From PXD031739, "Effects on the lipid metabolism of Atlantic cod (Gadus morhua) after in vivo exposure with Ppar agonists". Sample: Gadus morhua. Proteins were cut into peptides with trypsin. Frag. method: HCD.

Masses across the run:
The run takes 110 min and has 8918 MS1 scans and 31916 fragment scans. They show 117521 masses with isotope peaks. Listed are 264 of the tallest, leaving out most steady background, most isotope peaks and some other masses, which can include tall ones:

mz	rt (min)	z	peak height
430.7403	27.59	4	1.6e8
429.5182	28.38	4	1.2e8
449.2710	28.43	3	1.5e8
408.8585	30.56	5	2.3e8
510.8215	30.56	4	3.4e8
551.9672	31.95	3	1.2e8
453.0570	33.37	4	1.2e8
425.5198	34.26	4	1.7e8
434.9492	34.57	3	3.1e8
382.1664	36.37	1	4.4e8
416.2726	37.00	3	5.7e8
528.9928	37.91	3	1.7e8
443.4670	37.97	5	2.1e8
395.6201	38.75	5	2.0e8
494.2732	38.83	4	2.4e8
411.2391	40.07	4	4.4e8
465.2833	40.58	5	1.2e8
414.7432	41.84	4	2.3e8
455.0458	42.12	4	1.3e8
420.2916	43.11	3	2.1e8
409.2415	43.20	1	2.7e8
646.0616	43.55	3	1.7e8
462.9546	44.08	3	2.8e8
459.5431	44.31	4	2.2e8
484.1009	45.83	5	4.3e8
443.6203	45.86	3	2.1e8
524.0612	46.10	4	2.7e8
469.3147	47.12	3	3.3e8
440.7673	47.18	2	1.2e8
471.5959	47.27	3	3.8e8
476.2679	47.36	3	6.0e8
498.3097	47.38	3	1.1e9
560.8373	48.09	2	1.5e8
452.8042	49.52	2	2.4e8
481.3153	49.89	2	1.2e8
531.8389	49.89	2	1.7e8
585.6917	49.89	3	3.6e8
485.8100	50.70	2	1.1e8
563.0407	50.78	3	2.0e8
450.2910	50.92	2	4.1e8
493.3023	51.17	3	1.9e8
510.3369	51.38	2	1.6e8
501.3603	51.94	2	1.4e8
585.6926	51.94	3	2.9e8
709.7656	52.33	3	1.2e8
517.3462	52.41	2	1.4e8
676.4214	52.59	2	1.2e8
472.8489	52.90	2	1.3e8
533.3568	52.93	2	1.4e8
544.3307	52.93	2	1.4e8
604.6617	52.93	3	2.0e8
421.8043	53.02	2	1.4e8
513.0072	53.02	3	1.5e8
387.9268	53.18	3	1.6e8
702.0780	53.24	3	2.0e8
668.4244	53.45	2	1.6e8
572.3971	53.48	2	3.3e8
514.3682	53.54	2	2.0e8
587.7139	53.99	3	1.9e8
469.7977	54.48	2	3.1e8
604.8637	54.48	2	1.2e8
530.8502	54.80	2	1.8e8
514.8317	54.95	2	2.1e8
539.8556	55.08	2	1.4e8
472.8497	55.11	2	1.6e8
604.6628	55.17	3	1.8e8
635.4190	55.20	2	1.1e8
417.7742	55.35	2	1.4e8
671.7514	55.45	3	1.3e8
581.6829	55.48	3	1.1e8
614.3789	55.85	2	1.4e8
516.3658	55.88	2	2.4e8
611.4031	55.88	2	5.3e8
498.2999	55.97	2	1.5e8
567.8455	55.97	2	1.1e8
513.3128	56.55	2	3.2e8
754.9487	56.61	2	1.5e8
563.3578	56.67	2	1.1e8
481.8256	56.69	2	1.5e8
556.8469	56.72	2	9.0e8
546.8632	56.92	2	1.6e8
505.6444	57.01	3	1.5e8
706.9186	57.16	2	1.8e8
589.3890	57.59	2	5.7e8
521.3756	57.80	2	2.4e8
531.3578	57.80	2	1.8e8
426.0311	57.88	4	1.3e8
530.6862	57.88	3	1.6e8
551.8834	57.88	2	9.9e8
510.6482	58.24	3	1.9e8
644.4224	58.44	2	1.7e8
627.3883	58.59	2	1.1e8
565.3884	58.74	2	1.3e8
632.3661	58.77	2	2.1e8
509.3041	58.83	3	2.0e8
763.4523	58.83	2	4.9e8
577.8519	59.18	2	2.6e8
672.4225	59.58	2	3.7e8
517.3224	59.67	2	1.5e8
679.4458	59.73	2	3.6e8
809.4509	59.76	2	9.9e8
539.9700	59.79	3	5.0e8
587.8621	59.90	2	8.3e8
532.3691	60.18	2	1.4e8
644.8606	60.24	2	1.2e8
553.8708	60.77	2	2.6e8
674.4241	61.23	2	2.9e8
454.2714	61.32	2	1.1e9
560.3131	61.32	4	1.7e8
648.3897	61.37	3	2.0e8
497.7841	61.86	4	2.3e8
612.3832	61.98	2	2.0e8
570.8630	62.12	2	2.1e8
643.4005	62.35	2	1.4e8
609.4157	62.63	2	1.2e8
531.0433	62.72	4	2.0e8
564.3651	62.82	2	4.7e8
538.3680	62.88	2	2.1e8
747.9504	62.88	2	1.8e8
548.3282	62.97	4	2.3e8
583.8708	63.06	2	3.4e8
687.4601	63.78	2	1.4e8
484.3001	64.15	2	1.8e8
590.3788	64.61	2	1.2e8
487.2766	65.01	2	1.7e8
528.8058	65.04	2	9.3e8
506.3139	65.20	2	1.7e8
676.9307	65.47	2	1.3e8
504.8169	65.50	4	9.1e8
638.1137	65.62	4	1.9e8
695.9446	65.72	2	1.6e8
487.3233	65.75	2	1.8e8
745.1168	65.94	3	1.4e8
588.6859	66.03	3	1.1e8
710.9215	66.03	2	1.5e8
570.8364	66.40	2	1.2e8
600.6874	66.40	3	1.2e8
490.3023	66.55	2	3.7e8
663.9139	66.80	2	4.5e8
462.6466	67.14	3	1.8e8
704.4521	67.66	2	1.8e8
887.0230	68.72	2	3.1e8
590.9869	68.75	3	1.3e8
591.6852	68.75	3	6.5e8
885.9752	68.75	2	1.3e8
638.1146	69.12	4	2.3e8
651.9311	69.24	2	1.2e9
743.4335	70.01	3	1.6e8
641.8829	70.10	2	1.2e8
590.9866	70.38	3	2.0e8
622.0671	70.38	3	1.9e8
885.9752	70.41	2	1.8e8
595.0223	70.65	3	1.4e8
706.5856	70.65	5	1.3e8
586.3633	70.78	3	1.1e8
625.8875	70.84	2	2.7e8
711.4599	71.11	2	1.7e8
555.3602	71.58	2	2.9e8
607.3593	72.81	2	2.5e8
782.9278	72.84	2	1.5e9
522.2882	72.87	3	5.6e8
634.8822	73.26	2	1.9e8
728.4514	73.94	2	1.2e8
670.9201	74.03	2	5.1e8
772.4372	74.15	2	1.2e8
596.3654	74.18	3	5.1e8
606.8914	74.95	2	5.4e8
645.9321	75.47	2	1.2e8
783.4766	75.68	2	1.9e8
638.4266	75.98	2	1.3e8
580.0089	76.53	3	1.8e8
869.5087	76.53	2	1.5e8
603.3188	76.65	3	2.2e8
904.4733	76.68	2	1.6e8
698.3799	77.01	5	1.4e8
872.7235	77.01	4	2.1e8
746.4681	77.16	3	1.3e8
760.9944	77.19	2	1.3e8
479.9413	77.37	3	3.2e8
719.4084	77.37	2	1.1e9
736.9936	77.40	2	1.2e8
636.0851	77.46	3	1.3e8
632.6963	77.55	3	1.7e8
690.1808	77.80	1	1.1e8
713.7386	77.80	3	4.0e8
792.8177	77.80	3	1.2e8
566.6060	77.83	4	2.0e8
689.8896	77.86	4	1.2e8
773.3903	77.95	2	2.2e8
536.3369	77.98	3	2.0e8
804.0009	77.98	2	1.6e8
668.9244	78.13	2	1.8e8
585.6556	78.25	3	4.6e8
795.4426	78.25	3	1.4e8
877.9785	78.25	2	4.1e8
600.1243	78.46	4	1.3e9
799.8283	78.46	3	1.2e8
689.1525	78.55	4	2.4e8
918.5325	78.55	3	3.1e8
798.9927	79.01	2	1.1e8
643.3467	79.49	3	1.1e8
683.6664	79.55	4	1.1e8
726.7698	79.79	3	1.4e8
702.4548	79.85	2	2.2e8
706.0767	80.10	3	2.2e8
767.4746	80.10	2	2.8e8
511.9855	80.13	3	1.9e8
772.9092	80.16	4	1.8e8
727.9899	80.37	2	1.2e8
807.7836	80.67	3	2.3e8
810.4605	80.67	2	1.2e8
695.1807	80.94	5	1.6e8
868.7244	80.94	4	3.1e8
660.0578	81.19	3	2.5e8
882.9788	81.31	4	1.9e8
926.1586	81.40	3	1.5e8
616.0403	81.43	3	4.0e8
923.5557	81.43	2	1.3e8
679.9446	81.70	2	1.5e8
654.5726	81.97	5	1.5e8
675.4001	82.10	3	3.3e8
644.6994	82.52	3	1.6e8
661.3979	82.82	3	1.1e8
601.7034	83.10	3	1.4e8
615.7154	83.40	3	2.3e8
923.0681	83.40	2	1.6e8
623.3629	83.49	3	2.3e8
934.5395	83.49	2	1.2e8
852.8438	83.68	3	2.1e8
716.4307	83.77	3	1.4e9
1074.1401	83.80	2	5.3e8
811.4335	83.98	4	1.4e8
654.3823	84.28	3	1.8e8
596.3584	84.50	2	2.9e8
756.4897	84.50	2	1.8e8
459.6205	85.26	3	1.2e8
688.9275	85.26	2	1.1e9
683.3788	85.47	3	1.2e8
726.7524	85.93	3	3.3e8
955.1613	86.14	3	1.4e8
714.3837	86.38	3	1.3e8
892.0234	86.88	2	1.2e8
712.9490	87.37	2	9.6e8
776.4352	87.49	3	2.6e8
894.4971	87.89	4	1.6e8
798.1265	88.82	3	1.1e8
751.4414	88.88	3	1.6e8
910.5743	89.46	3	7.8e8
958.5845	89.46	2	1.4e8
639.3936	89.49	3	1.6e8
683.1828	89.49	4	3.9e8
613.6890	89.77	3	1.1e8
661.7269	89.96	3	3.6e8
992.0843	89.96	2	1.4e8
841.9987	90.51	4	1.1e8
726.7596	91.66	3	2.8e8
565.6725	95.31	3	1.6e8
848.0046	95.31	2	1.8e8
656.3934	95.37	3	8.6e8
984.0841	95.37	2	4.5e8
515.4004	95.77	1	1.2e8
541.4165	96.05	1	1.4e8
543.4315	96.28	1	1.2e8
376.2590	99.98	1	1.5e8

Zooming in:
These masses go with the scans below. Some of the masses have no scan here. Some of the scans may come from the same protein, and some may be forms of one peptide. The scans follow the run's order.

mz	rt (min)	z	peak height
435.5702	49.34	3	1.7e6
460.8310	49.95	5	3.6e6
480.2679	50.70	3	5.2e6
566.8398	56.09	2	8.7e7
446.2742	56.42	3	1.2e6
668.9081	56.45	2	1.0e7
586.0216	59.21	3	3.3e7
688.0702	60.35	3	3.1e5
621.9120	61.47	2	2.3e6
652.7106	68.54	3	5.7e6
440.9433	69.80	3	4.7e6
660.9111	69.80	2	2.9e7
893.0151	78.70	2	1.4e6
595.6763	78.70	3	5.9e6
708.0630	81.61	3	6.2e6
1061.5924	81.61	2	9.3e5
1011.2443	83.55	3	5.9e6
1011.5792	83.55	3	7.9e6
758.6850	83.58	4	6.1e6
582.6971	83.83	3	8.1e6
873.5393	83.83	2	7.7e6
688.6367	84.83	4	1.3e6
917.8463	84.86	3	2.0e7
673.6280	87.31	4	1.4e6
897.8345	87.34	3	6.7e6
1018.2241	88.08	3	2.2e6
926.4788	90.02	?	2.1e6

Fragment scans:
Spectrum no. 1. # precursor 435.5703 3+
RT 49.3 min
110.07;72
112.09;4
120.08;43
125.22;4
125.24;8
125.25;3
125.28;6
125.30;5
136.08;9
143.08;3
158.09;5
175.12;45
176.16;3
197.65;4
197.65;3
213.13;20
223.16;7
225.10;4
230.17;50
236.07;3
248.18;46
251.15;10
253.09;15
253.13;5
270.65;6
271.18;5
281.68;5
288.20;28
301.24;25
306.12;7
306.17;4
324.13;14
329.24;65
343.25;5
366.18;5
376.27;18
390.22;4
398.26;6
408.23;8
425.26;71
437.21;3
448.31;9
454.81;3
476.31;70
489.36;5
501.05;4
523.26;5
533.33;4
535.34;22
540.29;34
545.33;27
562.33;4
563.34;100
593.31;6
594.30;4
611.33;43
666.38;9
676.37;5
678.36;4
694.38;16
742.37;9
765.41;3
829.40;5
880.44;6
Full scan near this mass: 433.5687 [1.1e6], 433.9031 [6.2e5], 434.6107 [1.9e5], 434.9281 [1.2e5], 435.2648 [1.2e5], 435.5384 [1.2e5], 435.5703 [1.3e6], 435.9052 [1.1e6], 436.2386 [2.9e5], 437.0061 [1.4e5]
Fragment ions: y1 (175.12), y2 (288.20), y3 (425.26), y3^2 (213.13), y4 (540.29), y4^2 (270.65), y5 (611.33), y5^2 (306.17), y6 (742.37), y7 (829.40), b1 (329.24), b2 (476.31), b3 (563.34), b4 (694.38), b5 (765.41), b6 (880.44), y1-NH3 (158.09), y2-NH3 (271.18), y3-NH3 (408.23), y4-NH3 (523.26), y5-H2O (593.31), y5-NH3 (594.30), b3-H2O (545.33), b4-H2O (676.37), a1 (301.24), a2 (448.31), a3 (535.34), a4 (666.38), HL-CO internal (223.16), DH-CO internal (225.10), HL internal (251.15), DH internal (253.09), ADH internal (324.13), DHL internal (366.18), ADHL internal (437.21), Imm-H (110.07), Imm-R-NH3 (112.09), Imm-F (120.08), intact tag (230.17)
Best hit: (tmt)-VFSMADHLR
Conf.: very high
Protein: Profilin (LOC115555837, A0A8C4Z2Y9)

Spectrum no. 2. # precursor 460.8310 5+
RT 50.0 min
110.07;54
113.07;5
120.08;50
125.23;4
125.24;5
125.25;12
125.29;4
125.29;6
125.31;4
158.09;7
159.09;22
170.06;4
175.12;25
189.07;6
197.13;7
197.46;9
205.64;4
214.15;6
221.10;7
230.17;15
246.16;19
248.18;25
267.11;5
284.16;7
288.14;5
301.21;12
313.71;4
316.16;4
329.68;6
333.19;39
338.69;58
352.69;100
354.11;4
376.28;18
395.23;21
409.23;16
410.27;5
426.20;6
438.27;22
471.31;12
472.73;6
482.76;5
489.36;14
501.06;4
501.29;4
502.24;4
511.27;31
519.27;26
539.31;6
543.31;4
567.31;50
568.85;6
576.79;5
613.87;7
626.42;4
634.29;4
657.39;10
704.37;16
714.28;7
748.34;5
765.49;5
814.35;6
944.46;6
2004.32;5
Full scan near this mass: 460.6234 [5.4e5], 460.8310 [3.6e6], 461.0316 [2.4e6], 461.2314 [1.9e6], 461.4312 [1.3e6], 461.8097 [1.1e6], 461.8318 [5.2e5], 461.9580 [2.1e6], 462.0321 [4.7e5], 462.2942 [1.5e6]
Fragment ions: no ion series assigned
Best hit: no peptide assigned

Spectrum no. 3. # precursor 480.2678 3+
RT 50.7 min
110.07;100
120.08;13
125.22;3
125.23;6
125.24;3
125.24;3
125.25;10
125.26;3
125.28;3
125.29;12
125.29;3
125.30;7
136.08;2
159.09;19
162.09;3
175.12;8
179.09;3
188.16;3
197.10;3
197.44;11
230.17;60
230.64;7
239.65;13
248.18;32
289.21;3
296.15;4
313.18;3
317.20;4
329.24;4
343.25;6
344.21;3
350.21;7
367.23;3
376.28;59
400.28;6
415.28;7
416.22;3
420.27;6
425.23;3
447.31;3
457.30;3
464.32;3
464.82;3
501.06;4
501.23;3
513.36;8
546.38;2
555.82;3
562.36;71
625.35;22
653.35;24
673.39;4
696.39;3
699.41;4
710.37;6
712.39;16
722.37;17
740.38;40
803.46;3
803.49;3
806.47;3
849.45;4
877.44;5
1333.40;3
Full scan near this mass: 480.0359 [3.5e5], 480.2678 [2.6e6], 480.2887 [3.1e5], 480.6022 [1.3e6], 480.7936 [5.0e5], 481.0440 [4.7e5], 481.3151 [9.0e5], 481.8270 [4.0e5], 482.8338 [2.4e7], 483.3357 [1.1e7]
Fragment ions: no ion series assigned
Best hit: not identified

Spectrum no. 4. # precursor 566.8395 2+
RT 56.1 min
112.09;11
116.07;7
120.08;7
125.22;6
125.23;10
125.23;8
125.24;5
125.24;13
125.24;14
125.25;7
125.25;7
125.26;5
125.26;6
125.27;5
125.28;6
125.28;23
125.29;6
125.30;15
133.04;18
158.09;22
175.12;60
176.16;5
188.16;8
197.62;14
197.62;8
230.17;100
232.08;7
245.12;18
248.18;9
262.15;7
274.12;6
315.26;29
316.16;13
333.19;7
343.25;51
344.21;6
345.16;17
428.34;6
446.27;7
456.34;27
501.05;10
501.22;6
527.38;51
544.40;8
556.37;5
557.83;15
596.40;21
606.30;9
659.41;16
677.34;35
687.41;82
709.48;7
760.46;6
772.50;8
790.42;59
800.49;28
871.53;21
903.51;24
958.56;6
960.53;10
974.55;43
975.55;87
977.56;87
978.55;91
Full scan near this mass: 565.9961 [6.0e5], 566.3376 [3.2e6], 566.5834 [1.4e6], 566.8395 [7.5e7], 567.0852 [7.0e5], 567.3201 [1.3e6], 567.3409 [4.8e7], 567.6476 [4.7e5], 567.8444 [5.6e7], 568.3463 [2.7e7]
Fragment ions: y1 (175.12), y2 (262.15), y3 (333.19), y4 (446.27), y5 (606.30), y6 (677.34), y7 (790.42), b1 (343.25), b2 (456.34), b3 (527.38), b4 (687.41), b5 (800.49), b6 (871.53), b7 (958.56), y1-NH3 (158.09), y2-NH3 (245.12), y3-NH3 (316.16), a1 (315.26), a2 (428.34), a4 (659.41), a5 (772.50), precursor-H2O^2 (557.83), AC(cam) internal (232.08), C(cam)I internal (274.12), LAC(cam) internal (345.16), Imm-R-NH3 (112.09), Imm-C(cam) (133.04), intact tag (230.17)
Best hit: (tmt)-LLAC(cam)IASR
Conf.: very high
Protein: 40S ribosomal protein S8 (rps8a, A0A8C5D1P3)

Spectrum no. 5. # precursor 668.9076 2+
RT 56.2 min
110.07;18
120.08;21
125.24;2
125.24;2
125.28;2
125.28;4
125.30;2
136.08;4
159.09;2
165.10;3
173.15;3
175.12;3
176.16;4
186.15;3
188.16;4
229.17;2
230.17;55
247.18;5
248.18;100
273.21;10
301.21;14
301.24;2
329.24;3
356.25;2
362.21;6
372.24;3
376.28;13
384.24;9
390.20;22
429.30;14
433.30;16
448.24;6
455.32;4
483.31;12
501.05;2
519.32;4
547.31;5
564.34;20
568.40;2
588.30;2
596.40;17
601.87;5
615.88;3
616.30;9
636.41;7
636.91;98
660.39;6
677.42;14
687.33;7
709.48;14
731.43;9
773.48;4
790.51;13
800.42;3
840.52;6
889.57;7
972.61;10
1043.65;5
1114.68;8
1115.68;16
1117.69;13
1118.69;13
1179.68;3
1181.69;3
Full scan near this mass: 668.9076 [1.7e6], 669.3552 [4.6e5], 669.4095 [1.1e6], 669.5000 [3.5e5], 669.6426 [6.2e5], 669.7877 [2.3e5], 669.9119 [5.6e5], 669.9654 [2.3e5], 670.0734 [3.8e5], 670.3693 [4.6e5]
Fragment ions: y1 (376.28), y2 (433.30), y3 (564.34), y4 (677.42), y5 (790.51), y6 (889.57), b1 (301.21), b2 (448.24), b3 (547.31), b4 (660.39), b5 (773.48), y7-CH4SO (972.61), b2-CH4SO (384.24), b3-CH4SO (483.31), b4-CH4SO (596.40), b5-CH4SO (709.48), b6-CH4SO (840.52), a1 (273.21), a3 (519.32), precursor-CH4SO^2 (636.91), intact tag (230.17)
Best hit: (tmt)-AM(ox)VLIMGK(tmt)
Conf.: very high
Protein: Profilin (LOC115555837, A0A8C4Z2Y9)

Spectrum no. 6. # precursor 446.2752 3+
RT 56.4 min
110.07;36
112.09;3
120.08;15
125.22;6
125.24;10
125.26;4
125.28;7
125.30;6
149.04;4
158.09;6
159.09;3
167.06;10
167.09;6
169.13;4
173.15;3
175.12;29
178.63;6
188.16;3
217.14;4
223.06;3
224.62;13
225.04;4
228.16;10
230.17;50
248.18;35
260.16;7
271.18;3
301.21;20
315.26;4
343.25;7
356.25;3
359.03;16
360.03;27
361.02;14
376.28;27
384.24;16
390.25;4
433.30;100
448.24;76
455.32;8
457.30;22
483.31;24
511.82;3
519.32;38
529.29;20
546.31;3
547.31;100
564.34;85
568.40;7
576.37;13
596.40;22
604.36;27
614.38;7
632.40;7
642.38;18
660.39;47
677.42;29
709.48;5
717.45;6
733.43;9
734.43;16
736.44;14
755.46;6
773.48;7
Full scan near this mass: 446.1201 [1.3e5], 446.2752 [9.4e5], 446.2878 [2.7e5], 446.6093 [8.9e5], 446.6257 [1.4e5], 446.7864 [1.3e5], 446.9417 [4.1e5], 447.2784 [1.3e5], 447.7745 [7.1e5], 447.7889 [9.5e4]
The same neutral mass as scan 5, at another charge and at about the same time. The peaks in common include scan 5's b2, b3, b4, b5, y1, y2, y3 and y4.
Fragment ions: y1 (376.28), y2 (433.30), y3 (564.34), y4 (677.42), b1 (301.21), b2 (448.24), b3 (547.31), b4 (660.39), b5 (773.48), b2-CH4SO (384.24), b3-CH4SO (483.31), b4-CH4SO (596.40), b5-CH4SO (709.48), b5-H2O (755.46), a3 (519.32), a4 (632.40), intact tag (230.17)
Best hit: (tmt)-AM(ox)VLIMGK(tmt)
Conf.: very high
Protein: Profilin (LOC115555837, A0A8C4Z2Y9)

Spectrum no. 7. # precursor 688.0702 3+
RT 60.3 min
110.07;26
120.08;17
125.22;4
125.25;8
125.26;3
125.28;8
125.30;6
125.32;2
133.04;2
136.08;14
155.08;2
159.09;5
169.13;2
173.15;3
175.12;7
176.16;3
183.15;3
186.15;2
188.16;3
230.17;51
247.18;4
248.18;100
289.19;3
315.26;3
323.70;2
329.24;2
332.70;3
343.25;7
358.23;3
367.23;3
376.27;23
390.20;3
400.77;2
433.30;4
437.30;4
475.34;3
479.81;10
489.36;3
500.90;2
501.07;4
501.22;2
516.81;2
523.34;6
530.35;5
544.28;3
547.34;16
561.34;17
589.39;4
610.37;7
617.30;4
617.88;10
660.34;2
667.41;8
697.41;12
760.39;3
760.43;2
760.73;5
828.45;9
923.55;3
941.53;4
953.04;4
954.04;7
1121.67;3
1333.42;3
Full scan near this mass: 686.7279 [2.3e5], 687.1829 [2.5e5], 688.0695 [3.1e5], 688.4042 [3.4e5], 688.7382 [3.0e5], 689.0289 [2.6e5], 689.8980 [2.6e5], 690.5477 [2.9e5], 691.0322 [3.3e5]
Fragment ions: y1 (376.27), y2 (523.34), y3 (610.37), y4 (697.41), y5 (828.45), y6 (941.53), b3^2 (400.77), b5^2 (479.81), b6 (1121.67), b6^2 (561.34), b7^2 (617.88), y7-NH3^2 (544.28), Imm-F (120.08), Imm-Y (136.08), intact tag (230.17)
Best hit: (tmt)-K(tmt)VNTGYLMSSFK(tmt)
Conf.: very high
Protein: Arpin (arpin, A0A8C5BNE3)

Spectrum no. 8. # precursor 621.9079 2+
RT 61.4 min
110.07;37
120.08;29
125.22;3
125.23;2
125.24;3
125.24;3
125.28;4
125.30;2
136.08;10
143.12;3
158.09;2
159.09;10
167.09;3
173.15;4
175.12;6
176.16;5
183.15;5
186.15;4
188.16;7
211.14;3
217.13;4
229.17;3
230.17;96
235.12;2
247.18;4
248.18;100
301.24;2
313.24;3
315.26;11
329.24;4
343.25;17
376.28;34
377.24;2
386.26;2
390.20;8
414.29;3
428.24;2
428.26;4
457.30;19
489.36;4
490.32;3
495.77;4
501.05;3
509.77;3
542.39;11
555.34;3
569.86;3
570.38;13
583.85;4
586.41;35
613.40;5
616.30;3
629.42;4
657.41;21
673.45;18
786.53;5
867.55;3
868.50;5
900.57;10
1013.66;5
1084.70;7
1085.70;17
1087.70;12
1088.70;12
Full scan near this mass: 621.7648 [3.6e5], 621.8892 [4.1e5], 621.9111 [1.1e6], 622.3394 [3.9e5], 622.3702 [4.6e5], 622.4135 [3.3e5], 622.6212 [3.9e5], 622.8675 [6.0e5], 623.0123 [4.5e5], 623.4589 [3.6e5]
Fragment ions: y1 (376.28), y2 (489.36), y3 (586.41), y4 (673.45), y5 (786.53), y6 (900.57), b1 (343.25), b2 (457.30), b3 (570.38), b4 (657.41), b6 (867.55), a1 (315.26), a3 (542.39), a4 (629.42), precursor-NH3^2 (613.40), intact tag (230.17)
Best hit: (tmt)-LNLSPLK(tmt)
Conf.: high
Protein: Synaptophysin-like 1 (A0A8C5C413)

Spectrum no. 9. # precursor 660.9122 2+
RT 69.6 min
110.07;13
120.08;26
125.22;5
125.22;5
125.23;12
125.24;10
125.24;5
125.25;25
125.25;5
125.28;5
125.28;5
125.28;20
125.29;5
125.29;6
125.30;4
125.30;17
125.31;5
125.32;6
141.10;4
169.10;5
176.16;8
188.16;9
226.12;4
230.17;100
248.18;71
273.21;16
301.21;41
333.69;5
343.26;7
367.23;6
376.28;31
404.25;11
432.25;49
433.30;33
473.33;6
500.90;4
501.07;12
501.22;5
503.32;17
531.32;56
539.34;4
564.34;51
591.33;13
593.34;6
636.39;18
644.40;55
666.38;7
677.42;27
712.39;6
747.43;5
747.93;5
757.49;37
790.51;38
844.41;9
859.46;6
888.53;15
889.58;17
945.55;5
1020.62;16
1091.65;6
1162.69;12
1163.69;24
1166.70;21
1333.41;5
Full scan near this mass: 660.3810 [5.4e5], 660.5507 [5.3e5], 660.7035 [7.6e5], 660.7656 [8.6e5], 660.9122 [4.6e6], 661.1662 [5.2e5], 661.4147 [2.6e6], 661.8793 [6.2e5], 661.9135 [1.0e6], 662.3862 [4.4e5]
Compared with scan 5, this peptide measures about 15.99 Da lighter. Shared peaks include that scan's b1, y1, y2, y3, y4, y5 and y6. Moved by the same mass: that scan's b2 to 432.25, b3 to 531.32, b4 to 644.40, b5 to 757.49.
Fragment ions: y1 (376.28), y2 (433.30), y3 (564.34), y4 (677.42), y5 (790.51), y6 (889.58), y7 (1020.62), b1 (301.21), b2 (432.25), b3 (531.32), b4 (644.40), b5 (757.49), b6 (888.53), b7 (945.55), a1 (273.21), a2 (404.25), a3 (503.32), intact tag (230.17)
Best hit: (tmt)-AMVLIMGK(tmt)
Conf.: very high
Protein: Profilin (LOC115555837, A0A8C4Z2Y9)

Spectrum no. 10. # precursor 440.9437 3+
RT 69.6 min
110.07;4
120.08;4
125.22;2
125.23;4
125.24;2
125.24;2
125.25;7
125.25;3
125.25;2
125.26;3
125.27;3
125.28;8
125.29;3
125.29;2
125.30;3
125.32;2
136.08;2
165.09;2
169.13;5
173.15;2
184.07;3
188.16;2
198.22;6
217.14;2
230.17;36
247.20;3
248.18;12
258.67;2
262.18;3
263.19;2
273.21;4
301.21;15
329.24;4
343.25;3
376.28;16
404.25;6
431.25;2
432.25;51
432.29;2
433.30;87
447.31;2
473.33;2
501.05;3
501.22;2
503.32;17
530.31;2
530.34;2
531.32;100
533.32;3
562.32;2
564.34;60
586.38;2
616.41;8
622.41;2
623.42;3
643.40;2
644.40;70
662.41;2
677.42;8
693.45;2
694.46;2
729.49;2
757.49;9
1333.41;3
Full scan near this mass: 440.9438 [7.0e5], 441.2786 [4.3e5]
The same neutral mass as scan 9, in a different charge state and at about the same time. Recurring here: that scan's b2, b3, b4, b5, y1, y2, y3 and y4.
Fragment ions: y1 (376.28), y2 (433.30), y3 (564.34), y4 (677.42), b1 (301.21), b2 (432.25), b3 (531.32), b4 (644.40), b5 (757.49), a1 (273.21), a2 (404.25), a3 (503.32), a4 (616.41), a5 (729.49), intact tag (230.17)
Best hit: (tmt)-AMVLIMGK(tmt)
Conf.: very high
Protein: Profilin (LOC115555837, A0A8C4Z2Y9)

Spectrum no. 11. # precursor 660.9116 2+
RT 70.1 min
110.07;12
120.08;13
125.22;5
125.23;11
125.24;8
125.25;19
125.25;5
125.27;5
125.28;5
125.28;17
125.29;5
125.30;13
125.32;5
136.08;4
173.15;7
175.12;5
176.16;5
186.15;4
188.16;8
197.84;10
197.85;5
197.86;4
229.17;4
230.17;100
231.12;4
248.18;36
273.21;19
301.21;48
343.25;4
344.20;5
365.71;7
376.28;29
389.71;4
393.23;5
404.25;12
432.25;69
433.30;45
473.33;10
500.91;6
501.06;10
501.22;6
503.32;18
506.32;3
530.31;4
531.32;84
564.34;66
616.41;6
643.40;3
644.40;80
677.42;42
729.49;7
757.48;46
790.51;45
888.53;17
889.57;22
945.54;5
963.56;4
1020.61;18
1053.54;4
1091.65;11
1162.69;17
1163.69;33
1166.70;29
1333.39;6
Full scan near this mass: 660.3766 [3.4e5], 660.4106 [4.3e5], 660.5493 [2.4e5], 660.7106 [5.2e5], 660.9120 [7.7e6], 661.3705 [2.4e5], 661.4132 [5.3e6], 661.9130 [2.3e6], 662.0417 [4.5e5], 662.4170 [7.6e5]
Same neutral mass as scan 10, at another charge and at about the same time. The peaks in common include that scan's b2, b3, b4, b5, y1, y2, y3 and y4.
Fragment ions: y1 (376.28), y2 (433.30), y3 (564.34), y4 (677.42), y5 (790.51), y6 (889.57), y7 (1020.61), b1 (301.21), b2 (432.25), b3 (531.32), b4 (644.40), b5 (757.48), b6 (888.53), b7 (945.54), a1 (273.21), a2 (404.25), a3 (503.32), a4 (616.41), a5 (729.49), MV internal (231.12), MVL internal (344.20), intact tag (230.17)
Best hit: (tmt)-AMVLIMGK(tmt)
Conf.: very high
Protein: Profilin (LOC115555837, A0A8C4Z2Y9)

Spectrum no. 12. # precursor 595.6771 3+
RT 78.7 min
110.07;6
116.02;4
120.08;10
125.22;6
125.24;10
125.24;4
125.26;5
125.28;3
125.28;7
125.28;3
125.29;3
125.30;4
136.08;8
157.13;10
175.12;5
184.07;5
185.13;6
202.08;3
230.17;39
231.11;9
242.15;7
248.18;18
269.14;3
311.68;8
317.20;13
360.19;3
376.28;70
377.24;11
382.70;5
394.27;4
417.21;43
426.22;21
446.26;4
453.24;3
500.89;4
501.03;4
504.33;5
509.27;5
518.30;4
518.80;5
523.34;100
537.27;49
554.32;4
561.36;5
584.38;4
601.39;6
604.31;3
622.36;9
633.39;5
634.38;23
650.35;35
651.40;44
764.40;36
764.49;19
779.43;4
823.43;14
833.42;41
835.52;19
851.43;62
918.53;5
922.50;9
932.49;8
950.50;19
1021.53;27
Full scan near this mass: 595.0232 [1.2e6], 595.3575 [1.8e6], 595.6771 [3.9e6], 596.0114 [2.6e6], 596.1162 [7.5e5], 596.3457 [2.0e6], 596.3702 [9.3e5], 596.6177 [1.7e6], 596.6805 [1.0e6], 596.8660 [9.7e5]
Fragment ions: y1 (376.28), y2 (523.34), y3 (651.40), y4 (764.49), y5 (835.52), b1 (377.24), b2 (537.27), b3 (650.35), b4 (764.40), b5 (851.43), b6 (950.50), b7 (1021.53), y3-H2O (633.39), y3-NH3 (634.38), b5-H2O (833.42), b6-H2O (932.49), a2 (509.27), a3 (622.36), a5 (823.43), a6 (922.50), AL-CO internal (157.13), NS-H2O internal (184.07), AL internal (185.13), NS internal (202.08), LQ internal (242.15), Imm-F (120.08), intact tag (230.17)
Best hit: (tmt)-FC(cam)INSVALQFK(tmt)
Conf.: very high
Protein: Peptide-methionine (R)-S-oxide reductase (msrb2, A0A8C4ZAX5)

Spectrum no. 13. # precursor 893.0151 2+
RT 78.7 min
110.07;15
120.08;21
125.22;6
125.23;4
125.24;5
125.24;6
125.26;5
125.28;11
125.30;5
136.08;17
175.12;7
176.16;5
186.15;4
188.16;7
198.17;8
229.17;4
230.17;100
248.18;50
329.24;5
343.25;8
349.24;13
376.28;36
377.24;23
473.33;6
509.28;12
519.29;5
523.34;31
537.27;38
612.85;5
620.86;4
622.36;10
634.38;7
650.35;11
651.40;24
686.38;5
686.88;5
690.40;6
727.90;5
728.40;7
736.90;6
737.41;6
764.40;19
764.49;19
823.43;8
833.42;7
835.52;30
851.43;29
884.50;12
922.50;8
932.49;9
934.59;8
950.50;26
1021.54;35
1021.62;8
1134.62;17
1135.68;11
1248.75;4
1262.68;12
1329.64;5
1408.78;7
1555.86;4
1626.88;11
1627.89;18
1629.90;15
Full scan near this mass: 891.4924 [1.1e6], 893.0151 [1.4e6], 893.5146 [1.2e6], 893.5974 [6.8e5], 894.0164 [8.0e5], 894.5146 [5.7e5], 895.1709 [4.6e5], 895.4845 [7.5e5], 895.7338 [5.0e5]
Same neutral mass as scan 12, in a different charge state and at about the same time. Recurring here: that scan's b5, b6, b7, y1, y2, y3, y4 and y5.
Fragment ions: y1 (376.28), y2 (523.34), y3 (651.40), y4 (764.49), y5 (835.52), y6 (934.59), y7 (1021.62), y8 (1135.68), y9 (1248.75), y10 (1408.78), b1 (377.24), b2 (537.27), b3 (650.35), b4 (764.40), b5 (851.43), b6 (950.50), b7 (1021.54), b8 (1134.62), b9 (1262.68), y3-NH3 (634.38), b5-H2O (833.42), b6-H2O (932.49), a1 (349.24), a2 (509.28), a3 (622.36), a5 (823.43), a6 (922.50), precursor-NH3^2 (884.50), Imm-F (120.08), intact tag (230.17)
Best hit: (tmt)-FC(cam)INSVALQFK(tmt)
Conf.: high
Protein: Peptide-methionine (R)-S-oxide reductase (msrb2, A0A8C4ZAX5)

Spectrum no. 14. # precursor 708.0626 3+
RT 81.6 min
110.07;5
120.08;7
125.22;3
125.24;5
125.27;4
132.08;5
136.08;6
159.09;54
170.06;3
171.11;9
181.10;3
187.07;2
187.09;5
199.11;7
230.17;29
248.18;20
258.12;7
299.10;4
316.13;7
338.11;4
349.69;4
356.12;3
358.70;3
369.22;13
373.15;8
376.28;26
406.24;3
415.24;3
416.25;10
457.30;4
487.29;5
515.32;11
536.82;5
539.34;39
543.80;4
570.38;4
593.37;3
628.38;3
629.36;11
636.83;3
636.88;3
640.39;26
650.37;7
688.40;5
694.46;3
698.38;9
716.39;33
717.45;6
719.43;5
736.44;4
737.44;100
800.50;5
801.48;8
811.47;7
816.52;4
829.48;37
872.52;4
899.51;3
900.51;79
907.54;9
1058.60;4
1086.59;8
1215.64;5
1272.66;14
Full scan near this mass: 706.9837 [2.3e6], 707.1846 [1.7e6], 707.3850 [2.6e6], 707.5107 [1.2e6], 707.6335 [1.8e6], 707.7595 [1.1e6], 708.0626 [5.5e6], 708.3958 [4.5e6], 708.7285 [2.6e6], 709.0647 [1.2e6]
Fragment ions: y1 (376.28), y2 (539.34), y3 (640.39), y4 (737.44), y4^2 (369.22), y6 (907.54), b1 (416.25), b2 (515.32), b3 (629.36), b4 (716.39), b5 (829.48), b6 (900.51), b7 (1086.59), b8 (1215.64), b9 (1272.66), y4-H2O (719.43), b4-H2O (698.38), b5-H2O (811.47), a4 (688.40), a5 (801.48), a6 (872.52), a7 (1058.60), GL internal (171.11), PT-H2O internal (181.10), EG internal (187.07), PT internal (199.11), AW internal (258.12), WE internal (316.13), WEG internal (373.15), Imm-Y (136.08), Imm-W (159.09), intact tag (230.17)
Best hit: (tmt)-WVNSLAWEGLPTYK(tmt)
Conf.: very high
Protein: Carboxypeptidase (scpep1, A0A8C5F3Y2)

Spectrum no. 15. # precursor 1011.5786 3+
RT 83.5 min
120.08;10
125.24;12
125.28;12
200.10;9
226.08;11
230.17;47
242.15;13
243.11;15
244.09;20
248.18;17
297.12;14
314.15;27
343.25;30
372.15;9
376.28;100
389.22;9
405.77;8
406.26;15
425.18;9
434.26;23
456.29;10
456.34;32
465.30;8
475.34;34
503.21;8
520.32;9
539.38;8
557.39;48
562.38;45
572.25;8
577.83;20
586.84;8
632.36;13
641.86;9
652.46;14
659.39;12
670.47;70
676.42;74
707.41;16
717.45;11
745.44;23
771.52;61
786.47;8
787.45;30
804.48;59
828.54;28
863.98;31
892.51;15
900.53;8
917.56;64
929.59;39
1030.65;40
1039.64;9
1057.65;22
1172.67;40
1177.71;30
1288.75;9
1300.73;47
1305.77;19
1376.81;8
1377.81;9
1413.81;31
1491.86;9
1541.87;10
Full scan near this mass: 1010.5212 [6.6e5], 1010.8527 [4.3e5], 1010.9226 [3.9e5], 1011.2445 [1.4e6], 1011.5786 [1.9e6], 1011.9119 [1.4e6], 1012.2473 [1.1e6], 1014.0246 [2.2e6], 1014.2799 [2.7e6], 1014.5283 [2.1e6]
Fragment ions: y1 (376.28), y2 (475.34), y3 (562.38), y4 (676.42), y5 (804.48), y6 (917.56), y7 (1030.65), y8 (1177.71), y9 (1305.77), y10 (1376.81), b1 (343.25), b2 (456.34), b3 (557.39), b4 (670.47), b5 (771.52), b6 (828.54), b7 (929.59), b8 (1057.65), b9 (1172.67), b10 (1300.73), b11 (1413.81), b12 (1541.87), y4-NH3 (659.39), y5-H2O (786.47), y5-NH3 (787.45), y6-NH3 (900.53), y9-NH3 (1288.75), b3-H2O (539.38), b4-H2O (652.46), b8-H2O (1039.64), AQ internal (200.10), QI internal (242.15), QN internal (243.11), QD internal (244.09), QNA internal (314.15), QDQ internal (372.15), QFL internal (389.22), Imm-F (120.08), intact tag (230.17), y10 13C (1377.81)
Best hit: (tmt)-IITITGTQDQIQNAQFLLQNSVK(tmt) via the M+1 peak
Conf.: very high
Protein: Heterogeneous nuclear ribonucleoprotein K (LOC115542821, A0A8C4ZJQ0)

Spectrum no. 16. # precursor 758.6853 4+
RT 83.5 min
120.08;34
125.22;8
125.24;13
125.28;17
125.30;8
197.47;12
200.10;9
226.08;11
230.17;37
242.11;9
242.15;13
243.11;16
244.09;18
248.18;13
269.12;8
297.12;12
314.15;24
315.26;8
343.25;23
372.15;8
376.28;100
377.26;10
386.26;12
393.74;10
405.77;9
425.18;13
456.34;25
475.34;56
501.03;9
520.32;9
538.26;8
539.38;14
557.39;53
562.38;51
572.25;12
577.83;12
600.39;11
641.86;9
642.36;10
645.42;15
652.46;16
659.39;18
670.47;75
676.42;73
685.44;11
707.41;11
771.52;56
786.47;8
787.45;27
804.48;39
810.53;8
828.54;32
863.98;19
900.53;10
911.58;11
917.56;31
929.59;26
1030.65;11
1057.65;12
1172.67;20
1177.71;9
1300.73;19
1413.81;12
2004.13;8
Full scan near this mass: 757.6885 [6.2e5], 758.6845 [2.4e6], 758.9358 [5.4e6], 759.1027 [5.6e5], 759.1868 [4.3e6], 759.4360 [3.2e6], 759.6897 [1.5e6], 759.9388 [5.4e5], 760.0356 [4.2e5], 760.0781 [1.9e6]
Fragment ions: y1 (376.28), y2 (475.34), y3 (562.38), y4 (676.42), y5 (804.48), y6 (917.56), y7 (1030.65), y8 (1177.71), b1 (343.25), b2 (456.34), b3 (557.39), b4 (670.47), b5 (771.52), b6 (828.54), b7 (929.59), b8 (1057.65), b9 (1172.67), b10 (1300.73), b11 (1413.81), y4-NH3 (659.39), y5-H2O (786.47), y5-NH3 (787.45), y5-H2O^2 (393.74), y6-NH3 (900.53), b3-H2O (539.38), b4-H2O (652.46), b6-H2O (810.53), b7-H2O (911.58), a1 (315.26), AQ internal (200.10), QI internal (242.15), QN internal (243.11), QD internal (244.09), QNA internal (314.15), QDQ internal (372.15), Imm-F (120.08), intact tag (230.17)
Best hit: (tmt)-IITITGTQDQIQNAQFLLQNSVK(tmt)
Conf.: very high
Protein: Heterogeneous nuclear ribonucleoprotein K (LOC115542821, A0A8C4ZJQ0)

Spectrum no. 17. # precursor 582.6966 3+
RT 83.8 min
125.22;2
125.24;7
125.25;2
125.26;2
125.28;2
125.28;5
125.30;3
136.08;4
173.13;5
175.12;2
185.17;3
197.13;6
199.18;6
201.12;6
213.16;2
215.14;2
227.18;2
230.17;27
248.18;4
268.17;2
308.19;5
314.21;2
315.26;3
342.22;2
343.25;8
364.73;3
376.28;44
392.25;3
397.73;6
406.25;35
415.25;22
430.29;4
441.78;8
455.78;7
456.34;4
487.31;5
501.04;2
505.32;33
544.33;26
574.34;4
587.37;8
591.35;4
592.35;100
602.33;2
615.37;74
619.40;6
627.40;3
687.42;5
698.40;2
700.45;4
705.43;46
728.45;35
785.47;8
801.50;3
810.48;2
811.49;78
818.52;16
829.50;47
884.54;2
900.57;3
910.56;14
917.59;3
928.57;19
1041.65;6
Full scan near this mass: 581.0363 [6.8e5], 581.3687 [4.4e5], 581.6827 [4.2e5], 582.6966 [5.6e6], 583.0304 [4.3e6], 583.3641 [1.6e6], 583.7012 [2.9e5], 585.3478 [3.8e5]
Fragment ions: y1 (376.28), y2 (505.32), y3 (592.35), y4 (705.43), y5 (818.52), y6 (917.59), b1 (343.25), b2 (430.29), b3 (544.33), b4 (615.37), b5 (728.45), b6 (829.50), b7 (928.57), b8 (1041.65), y2-H2O (487.31), y3-H2O (574.34), y4-H2O (687.42), b6-H2O (811.49), b7-H2O (910.56), a1 (315.26), a4 (587.37), a5 (700.45), a6 (801.50), a7 (900.57), TV-CO internal (173.13), VL-CO internal (185.17), LT-H2O internal (197.13), LL-CO internal (199.18), TV internal (201.12), VL internal (213.16), LT internal (215.14), LL internal (227.18), LTV internal (314.21), intact tag (230.17)
Best hit: (tmt)-ISNALTVLLSEK(tmt)
Conf.: very high
Protein: Eukaryotic translation initiation factor 3 subunit J (EIF3J, A0A8C4ZKT4)

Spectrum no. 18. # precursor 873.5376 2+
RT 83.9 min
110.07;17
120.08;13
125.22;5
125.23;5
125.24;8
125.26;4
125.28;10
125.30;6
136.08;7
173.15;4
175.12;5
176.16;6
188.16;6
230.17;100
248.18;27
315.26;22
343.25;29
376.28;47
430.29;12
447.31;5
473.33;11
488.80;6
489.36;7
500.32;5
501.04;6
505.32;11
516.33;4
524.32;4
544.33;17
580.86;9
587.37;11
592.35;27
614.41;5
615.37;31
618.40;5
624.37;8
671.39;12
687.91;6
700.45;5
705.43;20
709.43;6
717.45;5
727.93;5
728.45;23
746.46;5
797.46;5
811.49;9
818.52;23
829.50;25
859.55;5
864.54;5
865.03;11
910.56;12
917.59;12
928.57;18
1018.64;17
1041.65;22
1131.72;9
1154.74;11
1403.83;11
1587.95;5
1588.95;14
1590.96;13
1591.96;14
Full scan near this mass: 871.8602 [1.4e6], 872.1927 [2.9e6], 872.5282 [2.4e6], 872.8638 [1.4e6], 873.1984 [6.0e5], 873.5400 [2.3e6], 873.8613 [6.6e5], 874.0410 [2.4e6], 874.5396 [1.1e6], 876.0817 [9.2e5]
Same neutral mass as scan 17, at another charge and at about the same time. Recurring here: that scan's b7, b8, y1, y2, y3, y4, y5 and y6.
Fragment ions: y1 (376.28), y2 (505.32), y3 (592.35), y4 (705.43), y5 (818.52), y6 (917.59), y7 (1018.64), y8 (1131.72), y11 (1403.83), b1 (343.25), b2 (430.29), b3 (544.33), b4 (615.37), b5 (728.45), b6 (829.50), b7 (928.57), b8 (1041.65), b9 (1154.74), b6-H2O (811.49), b7-H2O (910.56), a1 (315.26), a3 (516.33), a4 (587.37), a5 (700.45), precursor-H2O^2 (864.54), precursor-NH3^2 (865.03), intact tag (230.17)
Best hit: (tmt)-ISNALTVLLSEK(tmt)
Conf.: high
Protein: Eukaryotic translation initiation factor 3 subunit J (EIF3J, A0A8C4ZKT4)

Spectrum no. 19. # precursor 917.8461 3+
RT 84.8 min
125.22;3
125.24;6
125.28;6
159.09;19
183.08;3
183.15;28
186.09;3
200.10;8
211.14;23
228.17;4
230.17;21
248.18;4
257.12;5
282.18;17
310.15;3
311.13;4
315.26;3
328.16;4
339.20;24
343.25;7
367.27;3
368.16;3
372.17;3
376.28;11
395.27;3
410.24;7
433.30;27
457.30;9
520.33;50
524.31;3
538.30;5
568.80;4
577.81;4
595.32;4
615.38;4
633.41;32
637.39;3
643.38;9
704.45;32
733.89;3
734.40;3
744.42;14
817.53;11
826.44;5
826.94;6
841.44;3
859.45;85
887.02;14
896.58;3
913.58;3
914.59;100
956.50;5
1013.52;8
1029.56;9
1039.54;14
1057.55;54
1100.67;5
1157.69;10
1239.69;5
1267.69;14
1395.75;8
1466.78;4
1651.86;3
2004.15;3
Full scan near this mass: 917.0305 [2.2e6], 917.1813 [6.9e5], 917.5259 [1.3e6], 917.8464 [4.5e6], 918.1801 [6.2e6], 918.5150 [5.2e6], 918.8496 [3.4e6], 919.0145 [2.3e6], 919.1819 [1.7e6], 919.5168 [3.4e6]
Fragment ions: y1 (376.28), y2 (433.30), y3 (520.33), y4 (633.41), y5 (704.45), y6 (817.53), y7 (914.59), y8 (1100.67), y9 (1157.69), b1 (343.25), b2 (457.30), b3 (643.38), b4 (744.42), b5 (859.45), b6 (956.50), b7 (1057.55), b9 (1267.69), b10 (1395.75), b11 (1466.78), b13 (1651.86), y7-H2O (896.58), b5-H2O (841.44), b7-H2O (1039.54), a1 (315.26), a3 (615.38), a7 (1029.56), a9 (1239.69), PI-CO internal (183.15), QG internal (186.09), QA internal (200.10), PI internal (211.14), AQG internal (257.12), PLA internal (282.18), QAQ internal (328.16), PIQ internal (339.20), QGW internal (372.17), PLAL internal (395.27), PIQA internal (410.24), PIQAQ internal (538.30), PIQAQG internal (595.32), Imm-W (159.09), intact tag (230.17)
Best hit: (tmt)-LNWTDPTPIQAQGWPLALSGK(tmt)
Conf.: very high
Protein: RNA helicase (evplb, A0A8C5AJ03)

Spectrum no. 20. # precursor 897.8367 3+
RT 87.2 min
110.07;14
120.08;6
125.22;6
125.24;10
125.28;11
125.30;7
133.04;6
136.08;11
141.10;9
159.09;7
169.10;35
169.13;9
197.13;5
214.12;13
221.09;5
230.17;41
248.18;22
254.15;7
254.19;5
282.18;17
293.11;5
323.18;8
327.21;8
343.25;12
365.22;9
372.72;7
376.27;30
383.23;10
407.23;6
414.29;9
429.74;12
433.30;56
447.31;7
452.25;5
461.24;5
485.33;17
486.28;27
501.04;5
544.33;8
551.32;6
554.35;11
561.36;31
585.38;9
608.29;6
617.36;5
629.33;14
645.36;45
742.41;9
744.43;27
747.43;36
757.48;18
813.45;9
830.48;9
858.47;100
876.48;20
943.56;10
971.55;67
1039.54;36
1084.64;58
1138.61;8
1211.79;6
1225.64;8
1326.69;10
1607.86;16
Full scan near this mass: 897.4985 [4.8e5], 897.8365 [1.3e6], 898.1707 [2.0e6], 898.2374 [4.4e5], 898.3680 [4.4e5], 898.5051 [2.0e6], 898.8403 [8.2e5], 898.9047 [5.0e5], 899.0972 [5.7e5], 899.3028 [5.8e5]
Fragment ions: y1 (376.27), y2 (433.30), y3 (561.36), y4 (747.43), y5 (876.48), y6 (1039.54), y7 (1138.61), y8 (1225.64), y9 (1326.69), y12 (1607.86), b1 (343.25), b2 (414.29), b3 (485.33), b4 (645.36), b5 (744.43), b6 (858.47), b7 (971.55), b8 (1084.64), y3-NH3 (544.33), y5-H2O^2 (429.74), a4 (617.36), a6 (830.48), a7 (943.56), PA-CO internal (141.10), PA internal (169.10), VN internal (214.12), IPA internal (282.18), YE internal (293.11), PAIT internal (383.23), Imm-C(cam) (133.04), Imm-Y (136.08), Imm-W (159.09), intact tag (230.17)
Best hit: (tmt)-LAAC(cam)VNIIPAITSVYEWQGK(tmt)
Conf.: very high
Protein: Protein CutA homolog (LOC115540752, A0A8C4Z5A6)

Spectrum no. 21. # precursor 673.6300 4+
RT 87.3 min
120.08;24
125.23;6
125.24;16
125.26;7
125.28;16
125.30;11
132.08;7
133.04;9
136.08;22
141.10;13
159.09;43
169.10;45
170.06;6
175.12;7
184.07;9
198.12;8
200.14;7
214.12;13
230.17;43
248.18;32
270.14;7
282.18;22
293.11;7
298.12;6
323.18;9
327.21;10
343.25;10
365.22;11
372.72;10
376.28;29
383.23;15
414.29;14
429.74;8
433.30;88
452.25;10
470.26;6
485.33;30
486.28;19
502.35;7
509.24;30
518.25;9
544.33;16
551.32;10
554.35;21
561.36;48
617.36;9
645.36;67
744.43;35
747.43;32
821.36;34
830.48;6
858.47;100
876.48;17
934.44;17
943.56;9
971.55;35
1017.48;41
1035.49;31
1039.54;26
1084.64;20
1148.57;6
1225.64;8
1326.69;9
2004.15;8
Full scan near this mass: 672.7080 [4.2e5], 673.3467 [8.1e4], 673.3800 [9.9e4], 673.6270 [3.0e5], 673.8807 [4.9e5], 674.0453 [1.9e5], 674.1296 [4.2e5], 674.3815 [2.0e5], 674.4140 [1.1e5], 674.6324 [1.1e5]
Same neutral mass as scan 20, in a different charge state and at about the same time. The peaks in common include scan 20's y1, y2, y3, y4, y5, y6, y8 and y9.
Fragment ions: y1 (376.28), y2 (433.30), y3 (561.36), y4 (747.43), y5 (876.48), y6 (1039.54), y8 (1225.64), y9 (1326.69), b1 (343.25), b2 (414.29), b3 (485.33), b4 (645.36), b5 (744.43), b6 (858.47), b7 (971.55), b8 (1084.64), y3-NH3 (544.33), y5-H2O^2 (429.74), a4 (617.36), a6 (830.48), a7 (943.56), PA-CO internal (141.10), PA internal (169.10), VN internal (214.12), IPA internal (282.18), YE internal (293.11), PAIT internal (383.23), PAITS internal (470.26), Imm-C(cam) (133.04), Imm-Y (136.08), Imm-W (159.09), intact tag (230.17)
Best hit: (tmt)-LAAC(cam)VNIIPAITSVYEWQGK(tmt)
Conf.: very high
Protein: Protein CutA homolog (LOC115540752, A0A8C4Z5A6)

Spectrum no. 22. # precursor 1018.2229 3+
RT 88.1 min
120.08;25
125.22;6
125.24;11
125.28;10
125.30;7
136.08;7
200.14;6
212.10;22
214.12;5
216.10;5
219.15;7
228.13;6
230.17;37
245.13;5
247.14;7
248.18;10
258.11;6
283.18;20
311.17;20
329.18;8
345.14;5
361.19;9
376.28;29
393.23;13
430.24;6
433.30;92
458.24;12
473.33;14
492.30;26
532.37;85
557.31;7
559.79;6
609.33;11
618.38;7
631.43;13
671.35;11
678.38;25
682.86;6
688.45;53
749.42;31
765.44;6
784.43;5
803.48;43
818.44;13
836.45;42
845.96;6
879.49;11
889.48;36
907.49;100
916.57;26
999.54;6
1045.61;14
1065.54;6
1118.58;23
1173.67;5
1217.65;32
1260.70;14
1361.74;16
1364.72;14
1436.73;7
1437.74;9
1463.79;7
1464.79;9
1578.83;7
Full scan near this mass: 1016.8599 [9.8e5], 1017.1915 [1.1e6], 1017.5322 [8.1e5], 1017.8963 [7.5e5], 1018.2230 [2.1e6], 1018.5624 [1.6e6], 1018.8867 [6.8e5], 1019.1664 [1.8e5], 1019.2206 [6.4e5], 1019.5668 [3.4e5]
Fragment ions: y1 (376.28), y2 (433.30), y3 (532.37), y4 (631.43), y5 (688.45), y6 (803.48), y7 (916.57), y8 (1045.61), y9 (1173.67), y10 (1260.70), y11 (1361.74), b1 (393.23), b2 (492.30), b3 (678.38), b4 (749.42), b5 (836.45), b6 (907.49), b9 (1118.58), b10 (1217.65), b11 (1364.72), b12 (1463.79), b5-H2O (818.44), b6-H2O (889.48), a6 (879.49), NI-CO internal (200.14), PGG internal (212.10), VN internal (214.12), SQ internal (216.10), VF-CO internal (219.15), NI internal (228.13), VF internal (247.14), QE internal (258.11), PGGV internal (311.17), NIT internal (329.18), SQE internal (345.14), FVN internal (361.19), PGGVF internal (458.24), PGGVFV internal (557.31), Imm-F (120.08), Imm-Y (136.08), intact tag (230.17), b12 13C (1464.79)
Best hit: (tmt)-YVWASAPGGVFVNITSQEIDGVVGK(tmt) via the M+1 peak
Conf.: very high
Protein: Profilin (LOC115555837, A0A8C4Z2Y9)

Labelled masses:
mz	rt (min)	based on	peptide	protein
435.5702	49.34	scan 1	(tmt)-VFSMADHLR	Profilin (A0A8C4Z2Y9)
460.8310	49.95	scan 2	no label	-
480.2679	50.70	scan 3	no label	-
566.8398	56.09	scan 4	(tmt)-LLAC(cam)IASR	rps8a
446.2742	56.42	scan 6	(tmt)-AM(ox)VLIMGK(tmt)	Profilin (A0A8C4Z2Y9)
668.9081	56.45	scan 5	(tmt)-AM(ox)VLIMGK(tmt)	Profilin (A0A8C4Z2Y9)
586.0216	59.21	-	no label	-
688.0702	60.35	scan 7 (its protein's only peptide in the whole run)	(tmt)-K(tmt)VNTGYLMSSFK(tmt)	arpin (rests on one peptide)
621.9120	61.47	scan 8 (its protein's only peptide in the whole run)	(tmt)-LNLSPLK(tmt)	Synaptophysin-like 1 (A0A8C5C413) (rests on one peptide)
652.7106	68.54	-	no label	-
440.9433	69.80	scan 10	(tmt)-AMVLIMGK(tmt)	Profilin (A0A8C4Z2Y9)
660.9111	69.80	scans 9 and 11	(tmt)-AMVLIMGK(tmt)	Profilin (A0A8C4Z2Y9)
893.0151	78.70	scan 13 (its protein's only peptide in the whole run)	(tmt)-FC(cam)INSVALQFK(tmt)	msrb2 (rests on one peptide)
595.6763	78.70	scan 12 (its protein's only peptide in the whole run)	(tmt)-FC(cam)INSVALQFK(tmt)	msrb2 (rests on one peptide)
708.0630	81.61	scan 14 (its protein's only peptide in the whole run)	(tmt)-WVNSLAWEGLPTYK(tmt)	scpep1 (rests on one peptide)
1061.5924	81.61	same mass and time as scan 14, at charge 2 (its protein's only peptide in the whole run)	(tmt)-WVNSLAWEGLPTYK(tmt)	scpep1 (rests on one peptide)
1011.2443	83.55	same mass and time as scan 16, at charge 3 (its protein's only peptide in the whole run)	(tmt)-IITITGTQDQIQNAQFLLQNSVK(tmt)	Heterogeneous nuclear ribonucleoprotein K (A0A8C4ZJQ0) (rests on one peptide)
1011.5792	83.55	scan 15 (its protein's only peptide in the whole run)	(tmt)-IITITGTQDQIQNAQFLLQNSVK(tmt) via the M+1 peak	Heterogeneous nuclear ribonucleoprotein K (A0A8C4ZJQ0) (rests on one peptide)
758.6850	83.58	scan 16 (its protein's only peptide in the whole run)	(tmt)-IITITGTQDQIQNAQFLLQNSVK(tmt)	Heterogeneous nuclear ribonucleoprotein K (A0A8C4ZJQ0) (rests on one peptide)
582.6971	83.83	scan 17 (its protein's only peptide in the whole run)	(tmt)-ISNALTVLLSEK(tmt)	EIF3J (rests on one peptide)
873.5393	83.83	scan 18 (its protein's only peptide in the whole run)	(tmt)-ISNALTVLLSEK(tmt)	EIF3J (rests on one peptide)
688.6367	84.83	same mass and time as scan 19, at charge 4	(tmt)-LNWTDPTPIQAQGWPLALSGK(tmt)	evplb
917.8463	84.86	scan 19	(tmt)-LNWTDPTPIQAQGWPLALSGK(tmt)	evplb
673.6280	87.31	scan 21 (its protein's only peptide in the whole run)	(tmt)-LAAC(cam)VNIIPAITSVYEWQGK(tmt)	Protein CutA homolog (A0A8C4Z5A6) (rests on one peptide)
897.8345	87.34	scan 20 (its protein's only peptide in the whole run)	(tmt)-LAAC(cam)VNIIPAITSVYEWQGK(tmt)	Protein CutA homolog (A0A8C4Z5A6) (rests on one peptide)
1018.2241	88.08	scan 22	(tmt)-YVWASAPGGVFVNITSQEIDGVVGK(tmt) via the M+1 peak	Profilin (A0A8C4Z2Y9)
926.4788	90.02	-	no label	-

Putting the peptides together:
- Scans 1, 5, 6, 9, 10, 11 and 22: 3 peptides of Profilin (LOC115555837, A0A8C4Z2Y9). These scans cover residues 29-53, 108-115 and 127-135 of its 139 residues.